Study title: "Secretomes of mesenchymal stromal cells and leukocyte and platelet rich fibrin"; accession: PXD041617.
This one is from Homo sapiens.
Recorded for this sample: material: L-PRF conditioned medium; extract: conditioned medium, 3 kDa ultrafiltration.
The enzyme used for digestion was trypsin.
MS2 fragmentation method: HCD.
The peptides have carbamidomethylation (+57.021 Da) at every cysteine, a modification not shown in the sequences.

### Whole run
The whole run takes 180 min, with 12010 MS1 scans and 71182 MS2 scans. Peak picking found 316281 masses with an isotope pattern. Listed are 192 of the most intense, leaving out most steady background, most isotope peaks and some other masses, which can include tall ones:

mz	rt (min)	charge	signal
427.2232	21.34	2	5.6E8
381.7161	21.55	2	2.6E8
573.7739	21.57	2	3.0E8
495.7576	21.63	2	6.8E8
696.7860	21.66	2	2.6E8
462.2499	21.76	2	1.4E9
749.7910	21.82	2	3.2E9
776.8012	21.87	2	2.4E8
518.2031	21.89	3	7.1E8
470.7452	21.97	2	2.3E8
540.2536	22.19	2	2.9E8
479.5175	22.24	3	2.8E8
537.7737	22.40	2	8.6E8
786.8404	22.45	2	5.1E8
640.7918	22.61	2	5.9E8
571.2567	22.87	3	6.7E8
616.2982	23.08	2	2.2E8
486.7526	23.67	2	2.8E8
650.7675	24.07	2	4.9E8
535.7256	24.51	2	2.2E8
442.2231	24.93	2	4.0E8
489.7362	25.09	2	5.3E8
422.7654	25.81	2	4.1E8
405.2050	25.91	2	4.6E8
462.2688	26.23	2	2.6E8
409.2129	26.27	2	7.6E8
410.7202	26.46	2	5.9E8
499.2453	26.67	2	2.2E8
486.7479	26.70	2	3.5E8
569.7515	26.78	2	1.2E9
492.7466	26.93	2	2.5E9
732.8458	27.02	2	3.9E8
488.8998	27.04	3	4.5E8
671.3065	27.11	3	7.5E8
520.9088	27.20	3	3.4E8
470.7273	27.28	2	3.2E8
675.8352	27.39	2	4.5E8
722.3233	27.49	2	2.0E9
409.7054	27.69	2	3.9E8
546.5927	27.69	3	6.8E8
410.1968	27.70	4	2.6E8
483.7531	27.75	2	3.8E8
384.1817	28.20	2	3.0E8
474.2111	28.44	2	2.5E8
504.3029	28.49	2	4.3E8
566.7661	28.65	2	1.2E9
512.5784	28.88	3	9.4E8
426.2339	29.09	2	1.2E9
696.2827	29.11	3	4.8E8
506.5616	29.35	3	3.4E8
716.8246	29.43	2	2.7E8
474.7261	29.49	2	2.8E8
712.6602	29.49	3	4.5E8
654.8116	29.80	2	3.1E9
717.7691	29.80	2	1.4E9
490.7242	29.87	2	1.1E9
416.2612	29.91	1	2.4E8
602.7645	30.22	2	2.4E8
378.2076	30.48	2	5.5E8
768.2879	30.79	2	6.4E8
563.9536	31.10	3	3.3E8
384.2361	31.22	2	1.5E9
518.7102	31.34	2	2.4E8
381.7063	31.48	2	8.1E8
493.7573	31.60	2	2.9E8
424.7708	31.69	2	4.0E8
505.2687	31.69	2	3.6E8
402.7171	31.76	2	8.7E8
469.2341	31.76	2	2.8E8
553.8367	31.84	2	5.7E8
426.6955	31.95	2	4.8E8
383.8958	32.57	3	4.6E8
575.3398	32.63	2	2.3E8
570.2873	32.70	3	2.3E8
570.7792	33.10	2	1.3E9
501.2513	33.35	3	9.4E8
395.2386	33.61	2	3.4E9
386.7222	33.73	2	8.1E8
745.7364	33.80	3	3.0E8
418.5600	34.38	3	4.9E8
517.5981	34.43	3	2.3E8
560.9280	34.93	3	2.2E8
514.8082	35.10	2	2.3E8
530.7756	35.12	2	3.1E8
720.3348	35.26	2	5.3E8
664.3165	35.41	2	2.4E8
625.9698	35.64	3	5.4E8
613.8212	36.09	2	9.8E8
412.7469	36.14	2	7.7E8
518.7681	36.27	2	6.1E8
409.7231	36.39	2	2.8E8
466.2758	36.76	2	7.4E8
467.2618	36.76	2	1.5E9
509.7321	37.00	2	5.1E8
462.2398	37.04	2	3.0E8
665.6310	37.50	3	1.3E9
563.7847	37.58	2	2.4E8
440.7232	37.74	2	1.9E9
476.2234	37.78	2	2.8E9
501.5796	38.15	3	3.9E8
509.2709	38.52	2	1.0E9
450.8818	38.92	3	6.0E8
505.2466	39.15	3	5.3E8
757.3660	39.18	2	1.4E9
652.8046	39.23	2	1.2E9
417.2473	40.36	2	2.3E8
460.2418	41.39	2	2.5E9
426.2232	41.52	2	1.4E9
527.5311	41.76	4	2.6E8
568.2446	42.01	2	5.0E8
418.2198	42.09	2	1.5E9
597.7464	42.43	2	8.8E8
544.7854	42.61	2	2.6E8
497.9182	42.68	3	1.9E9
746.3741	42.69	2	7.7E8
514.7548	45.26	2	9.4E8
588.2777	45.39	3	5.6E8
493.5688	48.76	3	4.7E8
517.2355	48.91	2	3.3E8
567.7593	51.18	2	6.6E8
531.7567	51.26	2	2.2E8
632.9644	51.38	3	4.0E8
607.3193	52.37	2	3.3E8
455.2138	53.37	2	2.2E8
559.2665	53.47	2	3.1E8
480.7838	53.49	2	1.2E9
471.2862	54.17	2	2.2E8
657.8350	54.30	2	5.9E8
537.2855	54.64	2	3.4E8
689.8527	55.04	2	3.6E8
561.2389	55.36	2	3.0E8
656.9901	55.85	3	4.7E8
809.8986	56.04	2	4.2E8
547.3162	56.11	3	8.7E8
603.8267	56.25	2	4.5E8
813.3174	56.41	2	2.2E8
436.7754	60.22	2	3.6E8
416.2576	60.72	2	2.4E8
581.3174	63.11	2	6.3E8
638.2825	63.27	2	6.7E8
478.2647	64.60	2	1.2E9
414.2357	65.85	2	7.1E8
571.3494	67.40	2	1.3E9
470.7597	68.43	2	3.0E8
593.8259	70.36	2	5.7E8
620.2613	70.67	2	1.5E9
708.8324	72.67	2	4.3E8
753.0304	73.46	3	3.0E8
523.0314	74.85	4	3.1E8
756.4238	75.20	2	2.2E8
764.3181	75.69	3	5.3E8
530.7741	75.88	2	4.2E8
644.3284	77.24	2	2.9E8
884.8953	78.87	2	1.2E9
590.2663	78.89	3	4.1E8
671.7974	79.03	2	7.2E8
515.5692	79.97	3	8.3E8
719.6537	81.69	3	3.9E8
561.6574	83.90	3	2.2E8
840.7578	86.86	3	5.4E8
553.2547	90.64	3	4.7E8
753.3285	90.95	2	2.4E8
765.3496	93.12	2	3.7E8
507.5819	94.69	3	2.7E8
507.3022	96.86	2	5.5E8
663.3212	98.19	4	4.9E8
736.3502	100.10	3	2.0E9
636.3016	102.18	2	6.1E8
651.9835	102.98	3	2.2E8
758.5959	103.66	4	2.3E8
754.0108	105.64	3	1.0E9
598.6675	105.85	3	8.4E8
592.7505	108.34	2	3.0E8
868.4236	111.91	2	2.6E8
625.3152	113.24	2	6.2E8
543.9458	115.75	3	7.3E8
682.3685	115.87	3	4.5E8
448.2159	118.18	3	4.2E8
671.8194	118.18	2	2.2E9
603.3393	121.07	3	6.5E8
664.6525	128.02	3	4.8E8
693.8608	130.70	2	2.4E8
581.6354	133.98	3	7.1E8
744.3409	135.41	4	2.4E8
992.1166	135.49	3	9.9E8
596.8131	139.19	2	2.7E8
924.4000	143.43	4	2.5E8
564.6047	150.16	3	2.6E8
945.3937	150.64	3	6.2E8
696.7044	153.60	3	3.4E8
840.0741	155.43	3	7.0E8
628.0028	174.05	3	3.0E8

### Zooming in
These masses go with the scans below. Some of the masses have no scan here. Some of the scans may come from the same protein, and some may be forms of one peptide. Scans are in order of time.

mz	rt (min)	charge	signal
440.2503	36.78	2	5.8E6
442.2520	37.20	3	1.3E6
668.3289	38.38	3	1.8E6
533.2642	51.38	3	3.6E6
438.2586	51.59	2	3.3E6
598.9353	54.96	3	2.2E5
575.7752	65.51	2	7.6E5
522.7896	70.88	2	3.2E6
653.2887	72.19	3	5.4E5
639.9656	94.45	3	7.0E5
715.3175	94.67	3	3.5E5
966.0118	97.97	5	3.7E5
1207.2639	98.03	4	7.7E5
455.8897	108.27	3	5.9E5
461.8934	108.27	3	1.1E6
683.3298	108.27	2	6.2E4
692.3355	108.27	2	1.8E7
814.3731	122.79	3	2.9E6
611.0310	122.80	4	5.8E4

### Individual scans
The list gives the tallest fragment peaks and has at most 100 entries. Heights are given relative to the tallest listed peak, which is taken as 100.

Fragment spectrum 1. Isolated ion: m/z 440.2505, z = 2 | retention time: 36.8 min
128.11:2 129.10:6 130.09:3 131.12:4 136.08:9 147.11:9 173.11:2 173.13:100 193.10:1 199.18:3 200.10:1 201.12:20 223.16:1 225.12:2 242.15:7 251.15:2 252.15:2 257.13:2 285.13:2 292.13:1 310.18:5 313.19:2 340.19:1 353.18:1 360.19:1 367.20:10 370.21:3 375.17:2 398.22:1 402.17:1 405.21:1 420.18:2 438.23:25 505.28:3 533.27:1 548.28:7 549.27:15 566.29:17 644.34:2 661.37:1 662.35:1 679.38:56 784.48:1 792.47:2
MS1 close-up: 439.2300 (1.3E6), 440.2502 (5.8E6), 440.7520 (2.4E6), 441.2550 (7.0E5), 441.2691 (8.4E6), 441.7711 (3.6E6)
Annotated peaks: 147.11 y1, 310.18 y2, 367.20 y3, 438.23 y4, 566.29 y5, 679.38 y6, 340.19 y6^2, 792.47 y7, 201.12 b2, 129.10 y1-H2O, 130.09 y1-NH3, 549.27 y5-NH3, 662.35 y6-NH3, 173.13 a2, 200.10 QA internal, 242.15 LQ internal, 257.13 QAG internal, 292.13 AGY internal, 313.19 LQA internal, 370.21 LQAG internal, 136.08 imm Y
Possible identities:
  SLLQAGYK (confident, 99%)
Source protein: Prothrombin (F2, P00734)

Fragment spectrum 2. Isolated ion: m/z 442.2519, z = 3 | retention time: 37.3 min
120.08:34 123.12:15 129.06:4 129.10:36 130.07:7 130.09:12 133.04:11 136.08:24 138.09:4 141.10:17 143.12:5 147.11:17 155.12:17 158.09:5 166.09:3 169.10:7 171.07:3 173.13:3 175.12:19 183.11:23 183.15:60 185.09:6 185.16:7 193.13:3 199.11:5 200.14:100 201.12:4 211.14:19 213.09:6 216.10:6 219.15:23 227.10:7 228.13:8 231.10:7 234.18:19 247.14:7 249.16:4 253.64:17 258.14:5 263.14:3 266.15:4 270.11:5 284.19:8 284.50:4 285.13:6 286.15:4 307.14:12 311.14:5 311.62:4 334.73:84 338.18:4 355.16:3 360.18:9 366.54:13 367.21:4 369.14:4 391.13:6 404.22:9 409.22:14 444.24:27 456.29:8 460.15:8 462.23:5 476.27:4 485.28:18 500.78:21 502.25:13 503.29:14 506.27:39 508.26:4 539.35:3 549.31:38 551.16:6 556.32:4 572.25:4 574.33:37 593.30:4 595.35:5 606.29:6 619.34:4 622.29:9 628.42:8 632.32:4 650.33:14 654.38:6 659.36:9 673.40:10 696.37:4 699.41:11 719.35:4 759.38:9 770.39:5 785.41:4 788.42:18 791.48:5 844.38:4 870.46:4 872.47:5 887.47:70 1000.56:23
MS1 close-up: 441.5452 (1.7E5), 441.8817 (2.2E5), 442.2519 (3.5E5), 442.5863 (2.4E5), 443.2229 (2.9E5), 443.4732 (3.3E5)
Annotated peaks: 147.11 y1, 307.14 y2, 659.36 y5, 788.42 y6, 887.47 y7, 444.24 y7^2, 1000.56 y8, 500.78 y8^2, 549.31 y9^2, 366.54 y9^3, 228.13 b2, 129.10 y1-H2O, 130.09 y1-NH3, 870.46 y7-NH3, 200.14 a2, 595.35 PIVER internal, 133.04 imm C(cam)
Possible identities:
  NLPIVERPVCK (possible, 50%)
  NLPLVERPVCK (possible, 50%)
Mass alone cannot separate the I and L versions.
Source protein: Prothrombin (F2, P00734)

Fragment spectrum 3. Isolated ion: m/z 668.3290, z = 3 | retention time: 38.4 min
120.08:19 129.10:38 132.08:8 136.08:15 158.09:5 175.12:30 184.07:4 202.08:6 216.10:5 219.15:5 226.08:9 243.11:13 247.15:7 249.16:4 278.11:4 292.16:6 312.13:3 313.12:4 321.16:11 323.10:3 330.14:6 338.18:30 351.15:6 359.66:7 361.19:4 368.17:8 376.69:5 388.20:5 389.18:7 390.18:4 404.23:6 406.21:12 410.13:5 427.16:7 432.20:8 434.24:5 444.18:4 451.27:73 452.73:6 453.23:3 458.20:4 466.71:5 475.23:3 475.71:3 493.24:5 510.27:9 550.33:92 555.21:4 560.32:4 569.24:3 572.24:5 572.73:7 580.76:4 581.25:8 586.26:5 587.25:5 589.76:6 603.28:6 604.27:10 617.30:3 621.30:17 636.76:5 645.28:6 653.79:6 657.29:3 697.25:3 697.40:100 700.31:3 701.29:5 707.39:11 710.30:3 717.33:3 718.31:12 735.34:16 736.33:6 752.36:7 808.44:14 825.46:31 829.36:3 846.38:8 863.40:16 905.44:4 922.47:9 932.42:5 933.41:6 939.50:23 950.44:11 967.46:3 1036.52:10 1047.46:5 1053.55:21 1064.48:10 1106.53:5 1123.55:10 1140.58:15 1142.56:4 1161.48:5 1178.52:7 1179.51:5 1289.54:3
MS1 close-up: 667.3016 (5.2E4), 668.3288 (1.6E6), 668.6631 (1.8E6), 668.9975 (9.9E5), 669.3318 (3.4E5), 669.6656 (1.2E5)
Annotated peaks: 175.12 y1, 338.18 y2, 451.27 y3, 550.33 y4, 697.40 y5, 825.46 y6, 939.50 y7, 1053.55 y8, 1140.58 y9, 292.16 b2, 406.21 b3, 493.24 b4, 621.30 b5, 735.34 b6, 368.17 b6^2, 863.40 b7, 432.20 b7^2, 950.44 b8, 1064.48 b9, 1178.52 b10, 589.76 b10^2, 653.79 b11^2, 158.09 y1-NH3, 321.16 y2-NH3, 434.24 y3-NH3, 808.44 y6-NH3, 922.47 y7-NH3, 1036.52 y8-NH3, 1123.55 y9-NH3, 388.20 b3-H2O, 389.18 b3-NH3, 475.23 b4-H2O, 603.28 b5-H2O, 604.27 b5-NH3, 717.33 b6-H2O, 718.31 b6-NH3, 359.66 b6-NH3^2, 846.38 b7-NH3, 932.42 b8-H2O, 933.41 b8-NH3, 466.71 b8-H2O^2, 1047.46 b9-NH3, 1161.48 b10-NH3, 580.76 b10-H2O^2, 581.25 b10-NH3^2, 1289.54 b11-NH3, 645.28 b11-NH3^2, 184.07 NS-H2O internal, 202.08 NS internal, 216.10 SQ internal, 219.15 FV-CO internal, 243.11 QN internal, 247.15 FV internal, 278.11 YN internal, 312.13 NSQ-H2O internal, 330.14 NSQ internal, 390.18 NQF internal, 444.18 NSQN internal, 458.20 SQNQ internal, 120.08 imm F, 136.08 imm Y
Possible identities:
  KYNSQNQSNNQFVLYR (confident, 99%)
Source protein: Kininogen-1 (KNG1, P01042)

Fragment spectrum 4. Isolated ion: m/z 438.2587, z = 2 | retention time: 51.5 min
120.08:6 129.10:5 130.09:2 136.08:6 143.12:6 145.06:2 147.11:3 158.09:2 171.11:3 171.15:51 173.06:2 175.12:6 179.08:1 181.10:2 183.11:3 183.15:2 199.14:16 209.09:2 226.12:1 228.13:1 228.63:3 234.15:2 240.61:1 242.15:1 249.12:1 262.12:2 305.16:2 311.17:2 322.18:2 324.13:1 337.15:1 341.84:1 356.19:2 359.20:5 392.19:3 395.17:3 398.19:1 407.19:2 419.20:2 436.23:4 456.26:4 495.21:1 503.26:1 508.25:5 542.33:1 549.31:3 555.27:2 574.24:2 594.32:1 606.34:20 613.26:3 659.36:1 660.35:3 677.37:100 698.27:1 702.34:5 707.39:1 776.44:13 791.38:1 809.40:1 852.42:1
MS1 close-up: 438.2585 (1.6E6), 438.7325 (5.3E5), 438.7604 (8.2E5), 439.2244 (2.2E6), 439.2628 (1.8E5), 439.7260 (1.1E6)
Annotated peaks: 175.12 y1, 322.18 y2, 436.23 y3, 549.31 y4, 606.34 y5, 677.37 y6, 776.44 y7, 199.14 b2, 158.09 y1-NH3, 305.16 y2-NH3, 419.20 y3-NH3, 660.35 y6-NH3, 171.15 a2, 143.12 VA-CO internal, 171.11 VA internal, 228.13 LN internal, 242.15 AGL internal, 262.12 NF internal, 356.19 AGLN internal, 120.08 imm F
Possible identities:
  VVAGLNFR (confident, 99%)
Source protein: Kininogen-1 (KNG1, P01042)

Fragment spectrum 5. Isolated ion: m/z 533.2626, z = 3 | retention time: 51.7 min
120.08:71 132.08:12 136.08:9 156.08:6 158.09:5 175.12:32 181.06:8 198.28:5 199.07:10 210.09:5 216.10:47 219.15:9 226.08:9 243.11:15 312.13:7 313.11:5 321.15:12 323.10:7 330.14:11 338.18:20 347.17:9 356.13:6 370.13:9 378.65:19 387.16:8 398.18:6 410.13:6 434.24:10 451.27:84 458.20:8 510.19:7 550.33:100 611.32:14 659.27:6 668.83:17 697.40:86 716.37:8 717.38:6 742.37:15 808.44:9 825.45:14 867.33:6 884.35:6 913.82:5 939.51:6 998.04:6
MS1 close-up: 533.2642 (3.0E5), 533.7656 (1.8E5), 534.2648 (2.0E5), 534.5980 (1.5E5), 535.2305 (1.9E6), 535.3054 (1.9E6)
Against scan 3, this peptide measures about 405.20 Da lighter. The peaks in common include scan 3's y1, y2, y3, y4, y5, y6 and y7. Shifted by that mass: scan 3's b5 to 216.10 (b2 here), b6 to 330.14 (b3 here), b7 to 458.20 (b4 here), b9 to 659.27 (b6 here).
Annotated peaks: 175.12 y1, 338.18 y2, 451.27 y3, 550.33 y4, 697.40 y5, 825.45 y6, 939.51 y7, 216.10 b2, 330.14 b3, 458.20 b4, 659.27 b6, 158.09 y1-NH3, 321.15 y2-NH3, 434.24 y3-NH3, 808.44 y6-NH3, 199.07 b2-NH3, 312.13 b3-H2O, 313.11 b3-NH3, 884.35 b8-NH3, 243.11 QN internal, 120.08 imm F, 136.08 imm Y
Possible identities:
  SQNQSNNQFVLYR (confident, 99%)
Source protein: Kininogen-1 (KNG1, P01042)

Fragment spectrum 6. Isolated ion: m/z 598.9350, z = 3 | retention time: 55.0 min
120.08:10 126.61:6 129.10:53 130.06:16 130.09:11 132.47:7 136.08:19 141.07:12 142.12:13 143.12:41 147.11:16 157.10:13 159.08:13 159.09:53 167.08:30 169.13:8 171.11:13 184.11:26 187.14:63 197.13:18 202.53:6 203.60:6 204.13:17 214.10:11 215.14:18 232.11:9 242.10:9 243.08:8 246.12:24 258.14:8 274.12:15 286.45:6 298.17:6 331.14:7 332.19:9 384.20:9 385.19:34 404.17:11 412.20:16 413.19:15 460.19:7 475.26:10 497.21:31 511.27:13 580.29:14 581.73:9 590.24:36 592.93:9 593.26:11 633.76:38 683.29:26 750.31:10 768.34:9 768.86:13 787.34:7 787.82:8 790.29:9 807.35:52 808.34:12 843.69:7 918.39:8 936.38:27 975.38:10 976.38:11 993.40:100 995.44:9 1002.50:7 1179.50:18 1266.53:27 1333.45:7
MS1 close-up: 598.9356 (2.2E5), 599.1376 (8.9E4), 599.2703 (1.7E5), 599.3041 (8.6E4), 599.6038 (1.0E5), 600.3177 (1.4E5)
Annotated peaks: 147.11 y1, 204.13 y2, 475.26 y4, 750.31 y6, 807.35 y7, 404.17 y7^2, 936.38 y8, 993.40 y9, 497.21 y9^2, 1179.50 y10, 590.24 y10^2, 1266.53 y11, 633.76 y11^2, 683.29 y12^2, 768.34 y14^2, 129.10 y1-H2O, 130.09 y1-NH3, 460.19 y8-NH3^2, 975.38 y9-H2O, 976.38 y9-NH3, 581.73 y10-NH3^2, 242.10 b2-H2O, 243.08 b2-NH3, 412.20 b4-H2O, 413.19 b4-NH3, 511.27 b5-H2O, 787.34 b14-H2O^2, 787.82 b14-NH3^2, 232.11 a2, 592.93 prec-H2O^3, 593.26 prec-NH3^3, 143.12 GI-CO internal, 171.11 GI internal, 246.12 SW-CO internal, 274.12 SW internal, 331.14 SWG internal, 159.09 imm W
Possible identities:
  QMGIVSWGEGCDRDGK (confident, 99%)
Source protein: Prothrombin (F2, P00734)

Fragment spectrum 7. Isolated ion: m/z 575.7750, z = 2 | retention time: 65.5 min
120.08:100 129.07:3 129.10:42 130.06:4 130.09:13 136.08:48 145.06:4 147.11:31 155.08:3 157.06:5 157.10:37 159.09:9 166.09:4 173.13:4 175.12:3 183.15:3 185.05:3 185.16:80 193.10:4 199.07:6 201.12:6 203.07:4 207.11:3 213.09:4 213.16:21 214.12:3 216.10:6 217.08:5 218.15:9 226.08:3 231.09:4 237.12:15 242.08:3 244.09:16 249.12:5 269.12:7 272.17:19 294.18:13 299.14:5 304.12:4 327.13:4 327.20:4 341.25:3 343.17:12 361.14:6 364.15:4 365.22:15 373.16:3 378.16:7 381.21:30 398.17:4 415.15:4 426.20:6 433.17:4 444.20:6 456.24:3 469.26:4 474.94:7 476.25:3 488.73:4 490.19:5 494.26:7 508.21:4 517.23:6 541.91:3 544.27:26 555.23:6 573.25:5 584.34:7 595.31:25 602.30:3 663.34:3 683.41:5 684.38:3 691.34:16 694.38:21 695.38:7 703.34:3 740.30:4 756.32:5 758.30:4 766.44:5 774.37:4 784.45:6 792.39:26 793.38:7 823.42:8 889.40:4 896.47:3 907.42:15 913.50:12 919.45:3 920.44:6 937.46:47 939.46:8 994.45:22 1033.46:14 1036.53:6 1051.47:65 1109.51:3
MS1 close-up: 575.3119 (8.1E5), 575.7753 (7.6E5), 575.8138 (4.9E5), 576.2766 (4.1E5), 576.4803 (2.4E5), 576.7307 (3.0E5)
Annotated peaks: 147.11 y1, 294.18 y2, 381.21 y3, 544.27 y4, 691.34 y5, 792.39 y6, 907.42 y7, 994.45 y8, 1051.47 y9, 157.10 b2, 130.09 y1-NH3, 889.40 y7-H2O, 488.73 y8-H2O^2, 1033.46 y9-H2O, 517.23 y9-H2O^2, 129.10 a2, 145.06 GS internal, 185.05 SD-H2O internal, 199.07 DT-H2O internal, 203.07 SD internal, 217.08 DT internal, 249.12 TF internal, 361.14 GSDT internal, 398.17 FYS internal, 120.08 imm F, 136.08 imm Y
Possible identities:
  VGSDTFYSFK (confident, 99%)
Source protein: Kininogen-1 (KNG1, P01042)

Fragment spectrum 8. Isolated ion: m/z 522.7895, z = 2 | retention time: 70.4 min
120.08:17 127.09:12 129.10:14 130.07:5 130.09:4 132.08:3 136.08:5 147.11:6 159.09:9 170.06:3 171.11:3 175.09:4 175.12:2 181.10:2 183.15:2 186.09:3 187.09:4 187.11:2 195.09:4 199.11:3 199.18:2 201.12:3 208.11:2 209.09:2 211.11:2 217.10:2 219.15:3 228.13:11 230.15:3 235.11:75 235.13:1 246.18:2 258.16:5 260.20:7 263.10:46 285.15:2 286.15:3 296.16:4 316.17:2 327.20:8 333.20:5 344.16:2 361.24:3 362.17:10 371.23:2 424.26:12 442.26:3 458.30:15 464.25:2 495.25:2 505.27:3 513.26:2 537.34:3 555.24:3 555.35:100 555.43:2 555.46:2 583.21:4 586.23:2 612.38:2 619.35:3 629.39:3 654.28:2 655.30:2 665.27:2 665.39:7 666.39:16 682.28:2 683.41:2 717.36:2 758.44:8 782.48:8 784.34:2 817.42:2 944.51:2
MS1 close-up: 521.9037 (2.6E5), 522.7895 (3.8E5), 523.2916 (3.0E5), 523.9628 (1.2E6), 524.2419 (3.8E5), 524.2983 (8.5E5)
Annotated peaks: 260.20 y2, 361.24 y3, 458.30 y4, 555.35 y5, 683.41 y6, 782.48 y7, 263.10 b2, 362.17 b3, 537.34 y5-H2O, 666.39 y6-NH3, 333.20 y6-H2O^2, 344.16 b3-H2O, 235.11 a2, 171.11 PT-CO internal, 181.10 PT-H2O internal, 199.11 PT internal, 228.13 VQ internal, 230.15 TK internal, 296.16 PPT internal, 327.20 PTK internal, 424.26 PPTK internal, 120.08 imm F
Possible identities:
  DFVQPPTKI (confident, 99%)
Source protein: Kininogen-1 (KNG1, P01042)

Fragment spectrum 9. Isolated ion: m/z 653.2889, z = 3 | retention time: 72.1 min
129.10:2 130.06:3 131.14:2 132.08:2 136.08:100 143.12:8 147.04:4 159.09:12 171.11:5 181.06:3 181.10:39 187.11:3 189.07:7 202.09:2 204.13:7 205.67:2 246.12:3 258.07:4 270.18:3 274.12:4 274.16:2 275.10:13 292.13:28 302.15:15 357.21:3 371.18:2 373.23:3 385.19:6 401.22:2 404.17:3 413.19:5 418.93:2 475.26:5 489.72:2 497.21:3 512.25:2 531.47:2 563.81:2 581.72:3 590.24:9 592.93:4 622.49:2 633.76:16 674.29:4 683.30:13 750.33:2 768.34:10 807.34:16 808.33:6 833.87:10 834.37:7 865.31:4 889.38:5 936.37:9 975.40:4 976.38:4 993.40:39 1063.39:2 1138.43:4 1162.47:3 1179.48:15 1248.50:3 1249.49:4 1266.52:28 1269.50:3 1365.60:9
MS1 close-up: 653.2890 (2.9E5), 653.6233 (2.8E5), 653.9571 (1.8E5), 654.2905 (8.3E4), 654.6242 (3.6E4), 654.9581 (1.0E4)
Compared with scan 6, the neutral mass is about 163.06 Da heavier. Recurring here: scan 6's y9, y9^2, y10, y10^2, y11, y11^2, y12^2 and y14^2.
Annotated peaks: 204.13 y2, 475.26 y4, 750.33 y6, 807.34 y7, 404.17 y7^2, 936.37 y8, 993.40 y9, 497.21 y9^2, 1179.48 y10, 590.24 y10^2, 1266.52 y11, 633.76 y11^2, 1365.60 y12, 683.30 y12^2, 768.34 y14^2, 833.87 y15^2, 292.13 b2, 129.10 y1-H2O, 187.11 y2-NH3, 975.40 y9-H2O, 976.38 y9-NH3, 1162.47 y10-NH3, 581.72 y10-NH3^2, 1248.50 y11-H2O, 1249.49 y11-NH3, 674.29 y12-H2O^2, 889.38 y16-NH3^2, 274.12 b2-H2O, 275.10 b2-NH3, 143.12 GI-CO internal, 171.11 GI internal, 189.07 MG internal, 270.18 GIV internal, 302.15 MGI internal, 357.21 GIVS internal, 136.08 imm Y, 159.09 imm W
Possible identities:
  YQMGIVSWGEGCDRDGK (confident, 99%)
Source protein: Prothrombin (F2, P00734)

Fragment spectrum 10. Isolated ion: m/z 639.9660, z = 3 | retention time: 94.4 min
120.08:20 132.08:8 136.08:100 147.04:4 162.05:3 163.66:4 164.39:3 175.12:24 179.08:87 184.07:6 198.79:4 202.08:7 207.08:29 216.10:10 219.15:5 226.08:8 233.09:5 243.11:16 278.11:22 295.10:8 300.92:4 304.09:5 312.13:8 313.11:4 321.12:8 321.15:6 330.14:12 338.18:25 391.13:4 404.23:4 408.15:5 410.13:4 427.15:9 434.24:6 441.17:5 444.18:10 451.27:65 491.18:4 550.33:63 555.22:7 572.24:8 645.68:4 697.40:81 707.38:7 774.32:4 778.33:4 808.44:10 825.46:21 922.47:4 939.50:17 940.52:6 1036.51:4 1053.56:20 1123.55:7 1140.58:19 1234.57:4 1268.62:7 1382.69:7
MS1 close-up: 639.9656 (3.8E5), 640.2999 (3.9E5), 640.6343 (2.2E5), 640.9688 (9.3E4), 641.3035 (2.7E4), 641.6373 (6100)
Compared with scan 3, this peptide measures about 85.09 Da lighter. Recurring here: that scan's y2, y3, y4, y5, y6, y7, y8 and y9. Shifted by that mass: that scan's b2 to 207.08 (b1 here), b3 to 321.12 (b2 here), b4 to 408.15 (b3 here).
Annotated peaks: 175.12 y1, 338.18 y2, 451.27 y3, 550.33 y4, 697.40 y5, 825.46 y6, 939.50 y7, 1053.56 y8, 1140.58 y9, 1268.62 y10, 1382.69 y11, 207.08 b1, 321.12 b2, 408.15 b3, 321.15 y2-NH3, 434.24 y3-NH3, 808.44 y6-NH3, 922.47 y7-NH3, 1036.51 y8-NH3, 1123.55 y9-NH3, 304.09 b2-NH3, 391.13 b3-NH3, 179.08 a1, 184.07 NS-H2O internal, 202.08 NS internal, 216.10 SQ internal, 243.11 QN internal, 312.13 NSQ-H2O internal, 330.14 NSQ internal, 444.18 NSQN internal, 120.08 imm F, 136.08 imm Y
Possible identities:
  [Carbamyl]-YNSQNQSNNQFVLYR (probable, 85%)
Source protein: Kininogen-1 (KNG1, P01042)

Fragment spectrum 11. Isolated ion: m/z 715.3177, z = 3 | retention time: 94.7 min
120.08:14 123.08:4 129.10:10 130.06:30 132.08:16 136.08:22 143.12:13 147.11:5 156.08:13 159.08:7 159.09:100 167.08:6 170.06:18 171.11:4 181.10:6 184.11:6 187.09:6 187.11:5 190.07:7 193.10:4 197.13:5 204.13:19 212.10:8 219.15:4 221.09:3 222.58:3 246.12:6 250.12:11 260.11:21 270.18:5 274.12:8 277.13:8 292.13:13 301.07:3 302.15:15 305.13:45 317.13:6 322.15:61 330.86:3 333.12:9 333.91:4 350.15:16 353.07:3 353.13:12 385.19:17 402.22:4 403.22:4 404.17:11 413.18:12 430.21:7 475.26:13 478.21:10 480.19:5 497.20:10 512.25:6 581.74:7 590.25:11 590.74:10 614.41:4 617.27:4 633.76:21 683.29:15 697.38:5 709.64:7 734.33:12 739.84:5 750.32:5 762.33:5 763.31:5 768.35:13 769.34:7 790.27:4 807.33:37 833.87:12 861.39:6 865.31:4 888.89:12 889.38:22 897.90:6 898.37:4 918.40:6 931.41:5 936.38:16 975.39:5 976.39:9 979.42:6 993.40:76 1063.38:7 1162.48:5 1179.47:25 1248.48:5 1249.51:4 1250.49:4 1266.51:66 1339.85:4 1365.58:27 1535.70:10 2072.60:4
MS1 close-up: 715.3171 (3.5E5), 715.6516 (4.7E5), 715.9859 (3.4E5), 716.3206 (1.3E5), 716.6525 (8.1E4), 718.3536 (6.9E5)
Relative to scan 9, the neutral mass is about 186.09 Da heavier. The peaks in common include scan 9's y10, y10^2, y11, y11^2, y12, y12^2, y14^2 and y15^2. Shifted by that mass: scan 9's b2 to 478.21 (b3 here).
Annotated peaks: 147.11 y1, 204.13 y2, 475.26 y4, 750.32 y6, 807.33 y7, 404.17 y7^2, 936.38 y8, 993.40 y9, 497.20 y9^2, 1179.47 y10, 590.25 y10^2, 1266.51 y11, 633.76 y11^2, 1365.58 y12, 683.29 y12^2, 739.84 y13^2, 1535.70 y14, 768.35 y14^2, 833.87 y15^2, 897.90 y16^2, 979.42 y17^2, 350.15 b2, 478.21 b3, 129.10 y1-H2O, 187.11 y2-NH3, 975.39 y9-H2O, 581.74 y10-NH3^2, 888.89 y16-H2O^2, 889.38 y16-NH3^2, 762.33 b6-NH3, 861.39 b7-NH3, 322.15 a2, 709.64 prec-NH3^3, 143.12 GI-CO internal, 171.11 GI internal, 246.12 SW-CO internal, 260.11 QM internal, 270.18 GIV internal, 274.12 SW internal, 292.13 YQ internal, 302.15 MGI internal, 317.13 QMG internal, 430.21 QMGI internal, 480.19 YQMG internal, 136.08 imm Y, 159.09 imm W
Possible identities:
  WYQMGIVSWGEGCDRDGK (confident, 99%)
Source protein: Prothrombin (F2, P00734)

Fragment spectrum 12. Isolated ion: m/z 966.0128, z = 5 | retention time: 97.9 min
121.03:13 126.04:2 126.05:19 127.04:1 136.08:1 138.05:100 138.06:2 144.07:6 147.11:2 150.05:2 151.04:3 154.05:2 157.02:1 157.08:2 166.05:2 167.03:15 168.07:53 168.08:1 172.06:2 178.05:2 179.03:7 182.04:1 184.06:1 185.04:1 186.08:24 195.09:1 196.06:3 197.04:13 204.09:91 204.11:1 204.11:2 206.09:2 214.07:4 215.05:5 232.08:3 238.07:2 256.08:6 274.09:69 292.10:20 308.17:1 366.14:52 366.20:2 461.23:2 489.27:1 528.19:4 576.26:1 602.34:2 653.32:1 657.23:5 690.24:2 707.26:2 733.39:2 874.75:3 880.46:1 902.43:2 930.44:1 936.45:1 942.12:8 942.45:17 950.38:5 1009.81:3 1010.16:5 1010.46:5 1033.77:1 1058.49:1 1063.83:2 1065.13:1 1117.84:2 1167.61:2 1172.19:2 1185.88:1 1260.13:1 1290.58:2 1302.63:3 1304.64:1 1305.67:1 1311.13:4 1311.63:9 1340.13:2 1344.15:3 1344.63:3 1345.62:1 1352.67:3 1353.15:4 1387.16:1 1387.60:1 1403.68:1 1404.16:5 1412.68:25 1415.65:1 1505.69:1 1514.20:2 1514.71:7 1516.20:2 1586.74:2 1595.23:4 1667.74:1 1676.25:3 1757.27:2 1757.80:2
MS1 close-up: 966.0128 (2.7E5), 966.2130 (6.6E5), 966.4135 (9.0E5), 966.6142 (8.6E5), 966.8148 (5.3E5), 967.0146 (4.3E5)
Annotated peaks: 147.11 y1, 489.27 y4, 602.34 y5, 733.39 y6, 880.46 y7, 1167.61 y10, 195.09 b2, 308.17 b3, 1010.46 b17^2, 1058.49 b18-NH3^2, 138.05 HexNAc fragment, 144.07 HexNAc fragment, 168.07 HexNAc-2H2O, 186.08 HexNAc-H2O, 204.09 HexNAc, 274.09 NeuAc-H2O, 292.10 NeuAc, 366.14 HexHexNAc, 528.19 Hex2HexNAc, 657.23 HexHexNAcNeuAc, 942.12 Y1^3, 1009.81 Y2^3, 1063.83 Y3^3, 1117.84 Y4^3, 1311.13 Y0^2, 1412.68 Y1^2, 1514.20 Y2^2, 1595.23 Y3^2, 1676.25 Y4^2, 1757.27 Y5^2, 136.08 imm Y, 942.45 Y1^3 13C, 1311.63 Y0^2 13C, 1514.71 Y2^2 13C
Possible identities:
  HGIQYFNN[Glycan:HexNAc4Hex5NeuAc2]NTQHSSLFMLNEVK (probable, 90%)
Source protein: Kininogen-1 (KNG1, P01042)

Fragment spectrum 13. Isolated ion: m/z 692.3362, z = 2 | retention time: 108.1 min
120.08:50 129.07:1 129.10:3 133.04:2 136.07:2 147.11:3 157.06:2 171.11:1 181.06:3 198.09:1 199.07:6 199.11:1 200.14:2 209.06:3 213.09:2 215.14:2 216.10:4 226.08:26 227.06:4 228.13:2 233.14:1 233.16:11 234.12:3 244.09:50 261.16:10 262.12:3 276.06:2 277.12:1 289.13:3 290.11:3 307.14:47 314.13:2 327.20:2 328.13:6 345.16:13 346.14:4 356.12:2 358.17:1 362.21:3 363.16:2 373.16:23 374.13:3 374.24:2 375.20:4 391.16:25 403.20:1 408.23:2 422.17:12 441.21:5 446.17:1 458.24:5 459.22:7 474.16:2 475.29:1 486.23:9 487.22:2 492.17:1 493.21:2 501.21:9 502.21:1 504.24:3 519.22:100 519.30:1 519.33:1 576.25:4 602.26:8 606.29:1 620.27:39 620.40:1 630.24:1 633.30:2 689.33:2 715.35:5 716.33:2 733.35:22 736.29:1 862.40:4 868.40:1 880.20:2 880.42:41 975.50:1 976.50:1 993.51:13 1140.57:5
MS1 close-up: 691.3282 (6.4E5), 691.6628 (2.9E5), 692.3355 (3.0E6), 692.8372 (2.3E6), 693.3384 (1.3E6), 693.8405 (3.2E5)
Annotated peaks: 147.11 y1, 307.14 y2, 422.17 y3, 519.22 y4, 620.27 y5, 733.35 y6, 880.42 y7, 993.51 y8, 1140.57 y9, 244.09 b2, 391.16 b3, 504.24 b4, 129.10 y1-H2O, 289.13 y2-H2O, 290.11 y2-NH3, 501.21 y4-H2O, 602.26 y5-H2O, 715.35 y6-H2O, 716.33 y6-NH3, 358.17 y6-H2O^2, 862.40 y7-H2O, 975.50 y8-H2O, 226.08 b2-H2O, 227.06 b2-NH3, 374.13 b3-NH3, 486.23 b4-H2O, 633.30 b5-H2O, 216.10 a2, 363.16 a3, 171.11 TP-CO internal, 199.11 TP internal, 213.09 PD internal, 215.14 LT internal, 233.16 FL-CO internal, 234.12 NF-CO internal, 261.16 FL internal, 262.12 NF internal, 276.06 DC internal, 314.13 TPD internal, 362.21 FLT internal, 374.24 LFL internal, 375.20 NFL internal, 408.23 FLF internal, 474.16 TPDC internal, 475.29 LFLT internal, 120.08 imm F, 133.04 imm C(cam), 976.50 y8-H2O 13C
Possible identities:
  ENFLFLTPDCK (confident, 99%)
Source protein: Kininogen-1 (KNG1, P01042)

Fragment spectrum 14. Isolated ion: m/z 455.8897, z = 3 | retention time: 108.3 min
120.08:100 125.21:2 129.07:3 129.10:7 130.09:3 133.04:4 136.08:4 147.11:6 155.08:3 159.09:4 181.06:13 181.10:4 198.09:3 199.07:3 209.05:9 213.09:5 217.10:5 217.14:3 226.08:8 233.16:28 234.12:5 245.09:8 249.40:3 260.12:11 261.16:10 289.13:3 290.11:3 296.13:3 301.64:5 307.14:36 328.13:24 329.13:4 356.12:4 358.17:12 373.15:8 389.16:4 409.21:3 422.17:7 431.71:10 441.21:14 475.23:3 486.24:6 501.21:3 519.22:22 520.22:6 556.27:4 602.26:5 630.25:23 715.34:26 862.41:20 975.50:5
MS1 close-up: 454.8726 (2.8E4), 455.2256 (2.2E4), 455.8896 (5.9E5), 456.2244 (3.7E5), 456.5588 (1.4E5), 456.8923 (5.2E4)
Compared with scan 13, the neutral mass is about 18.01 Da lighter. Shared peaks include scan 13's y1, y2, y3 and y4. Shifted by that mass: that scan's y5 to 602.26, y6 to 715.34, y7 to 862.41, y8 to 975.50.
Annotated peaks: 147.11 y1, 307.14 y2, 422.17 y3, 519.22 y4, 260.12 y4^2, 602.26 y5, 301.64 y5^2, 715.34 y6, 358.17 y6^2, 862.41 y7, 431.71 y7^2, 975.50 y8, 129.10 y1-H2O, 130.09 y1-NH3, 290.11 y2-NH3, 501.21 y4-H2O, 226.08 b2-H2O, 373.15 b3-H2O, 486.24 b4-H2O, 181.10 T[Dehydrated]P internal, 213.09 PD internal, 233.16 FL-CO internal, 261.16 FL internal, 296.13 T[Dehydrated]PD internal, 409.21 LT[Dehydrated]PD internal, 120.08 imm F, 133.04 imm C(cam)
Possible identities:
  ENFLFLT[Dehydrated]PDCK (probable, 90%)
Source protein: Kininogen-1 (KNG1, P01042)

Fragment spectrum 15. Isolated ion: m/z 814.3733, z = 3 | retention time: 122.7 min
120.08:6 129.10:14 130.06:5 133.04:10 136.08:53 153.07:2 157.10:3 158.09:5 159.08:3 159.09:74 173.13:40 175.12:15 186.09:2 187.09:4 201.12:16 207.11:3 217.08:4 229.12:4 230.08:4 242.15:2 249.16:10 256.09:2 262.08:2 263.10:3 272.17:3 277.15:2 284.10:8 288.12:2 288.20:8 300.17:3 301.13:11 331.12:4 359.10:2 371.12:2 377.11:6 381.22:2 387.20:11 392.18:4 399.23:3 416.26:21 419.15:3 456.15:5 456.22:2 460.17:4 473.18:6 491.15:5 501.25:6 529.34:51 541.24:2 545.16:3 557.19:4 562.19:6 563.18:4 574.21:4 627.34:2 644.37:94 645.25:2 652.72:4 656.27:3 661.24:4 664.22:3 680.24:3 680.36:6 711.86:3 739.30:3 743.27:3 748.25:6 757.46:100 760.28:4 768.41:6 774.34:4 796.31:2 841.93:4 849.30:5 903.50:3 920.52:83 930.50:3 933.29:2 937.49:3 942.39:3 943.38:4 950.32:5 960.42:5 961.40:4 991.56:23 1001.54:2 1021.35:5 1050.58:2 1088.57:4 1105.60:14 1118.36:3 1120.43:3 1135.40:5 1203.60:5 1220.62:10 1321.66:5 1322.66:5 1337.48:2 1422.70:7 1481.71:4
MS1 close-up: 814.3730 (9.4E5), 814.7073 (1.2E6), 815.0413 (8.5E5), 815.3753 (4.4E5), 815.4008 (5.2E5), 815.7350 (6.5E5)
Annotated peaks: 175.12 y1, 288.20 y2, 416.26 y3, 529.34 y4, 644.37 y5, 757.46 y6, 920.52 y7, 991.56 y8, 1105.60 y9, 1220.62 y10, 1481.71 y12, 201.12 b2, 387.20 b3, 501.25 b4, 774.34 b7, 1120.43 b10, 158.09 y1-NH3, 399.23 y3-NH3, 627.34 y5-NH3, 903.50 y7-NH3, 1088.57 y9-NH3, 1203.60 y10-NH3, 541.24 b5-NH3, 656.27 b6-NH3, 942.39 b9-H2O, 943.38 b9-NH3, 173.13 a2, 159.08 TG internal, 186.09 NA internal, 217.08 DT internal, 229.12 ID internal, 230.08 DN internal, 242.15 IQ internal, 249.16 YI-CO internal, 262.08 CT internal, 277.15 YI internal, 288.12 TGE internal, 300.17 LW internal, 301.13 WN internal, 331.12 TDN internal, 359.10 CTD-H2O internal, 377.11 CTD internal, 392.18 YID internal, 473.18 WNGD internal, 491.15 CTDN internal, 133.04 imm C(cam), 136.08 imm Y, 159.09 imm W
Possible identities:
  SLWNGDTGECTDNAYIDIQLR (confident, 99%)
Source protein: Kininogen-1 (KNG1, P01042)

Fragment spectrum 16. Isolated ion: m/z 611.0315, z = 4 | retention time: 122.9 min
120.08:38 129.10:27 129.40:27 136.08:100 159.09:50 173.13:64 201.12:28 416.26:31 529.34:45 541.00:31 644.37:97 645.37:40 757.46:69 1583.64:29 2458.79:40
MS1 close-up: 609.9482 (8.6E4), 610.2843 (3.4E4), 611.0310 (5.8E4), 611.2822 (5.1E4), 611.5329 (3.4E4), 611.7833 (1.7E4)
Same neutral mass as scan 15, in a different charge state and at about the same time. Shared peaks include that scan's b2, y3, y4, y5 and y6.
Annotated peaks: 416.26 y3, 529.34 y4, 644.37 y5, 757.46 y6, 201.12 b2, 173.13 a2, 136.08 imm Y, 159.09 imm W
Possible identities:
  SLWNGDTGECTDNAYIDIQLR (probable, 90%)
Source protein: Kininogen-1 (KNG1, P01042)

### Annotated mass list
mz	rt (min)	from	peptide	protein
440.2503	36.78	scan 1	SLLQAGYK	F2
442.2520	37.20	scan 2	NLPIVERPVCK (I or L uncertain)	F2
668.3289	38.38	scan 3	KYNSQNQSNNQFVLYR	KNG1
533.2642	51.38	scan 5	SQNQSNNQFVLYR	KNG1
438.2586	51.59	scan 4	VVAGLNFR	KNG1
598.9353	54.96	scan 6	QMGIVSWGEGCDRDGK	F2
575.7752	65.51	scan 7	VGSDTFYSFK	KNG1
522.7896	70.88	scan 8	DFVQPPTKI	KNG1
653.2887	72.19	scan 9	YQMGIVSWGEGCDRDGK	F2
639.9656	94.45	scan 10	[Carbamyl]-YNSQNQSNNQFVLYR	KNG1
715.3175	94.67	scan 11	WYQMGIVSWGEGCDRDGK	F2
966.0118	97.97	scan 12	HGIQYFNN[Glycan:HexNAc4Hex5NeuAc2]NTQHSSLFMLNEVK	KNG1
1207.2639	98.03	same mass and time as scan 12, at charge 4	HGIQYFNN[Glycan:HexNAc4Hex5NeuAc2]NTQHSSLFMLNEVK	KNG1
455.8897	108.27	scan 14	ENFLFLT[Dehydrated]PDCK	KNG1
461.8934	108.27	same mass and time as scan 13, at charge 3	ENFLFLTPDCK	KNG1
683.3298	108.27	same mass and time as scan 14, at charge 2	ENFLFLT[Dehydrated]PDCK	KNG1
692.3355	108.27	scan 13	ENFLFLTPDCK	KNG1
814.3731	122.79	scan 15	SLWNGDTGECTDNAYIDIQLR	KNG1
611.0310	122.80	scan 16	SLWNGDTGECTDNAYIDIQLR	KNG1

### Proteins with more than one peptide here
- Scans 1, 2, 6, 9 and 11: 5 peptides of Prothrombin (F2, P00734). These scans cover residues 491-498, 527-537 and 582-599 of its 622 residues.
- Scans 3, 4, 5, 7, 8, 10, 12, 13, 14, 15 and 16: 9 peptides of Kininogen-1 (KNG1, P01042). These scans cover residues 43-58, 66-75, 162-183, 189-196, 209-240 and 255-263 of its 644 residues.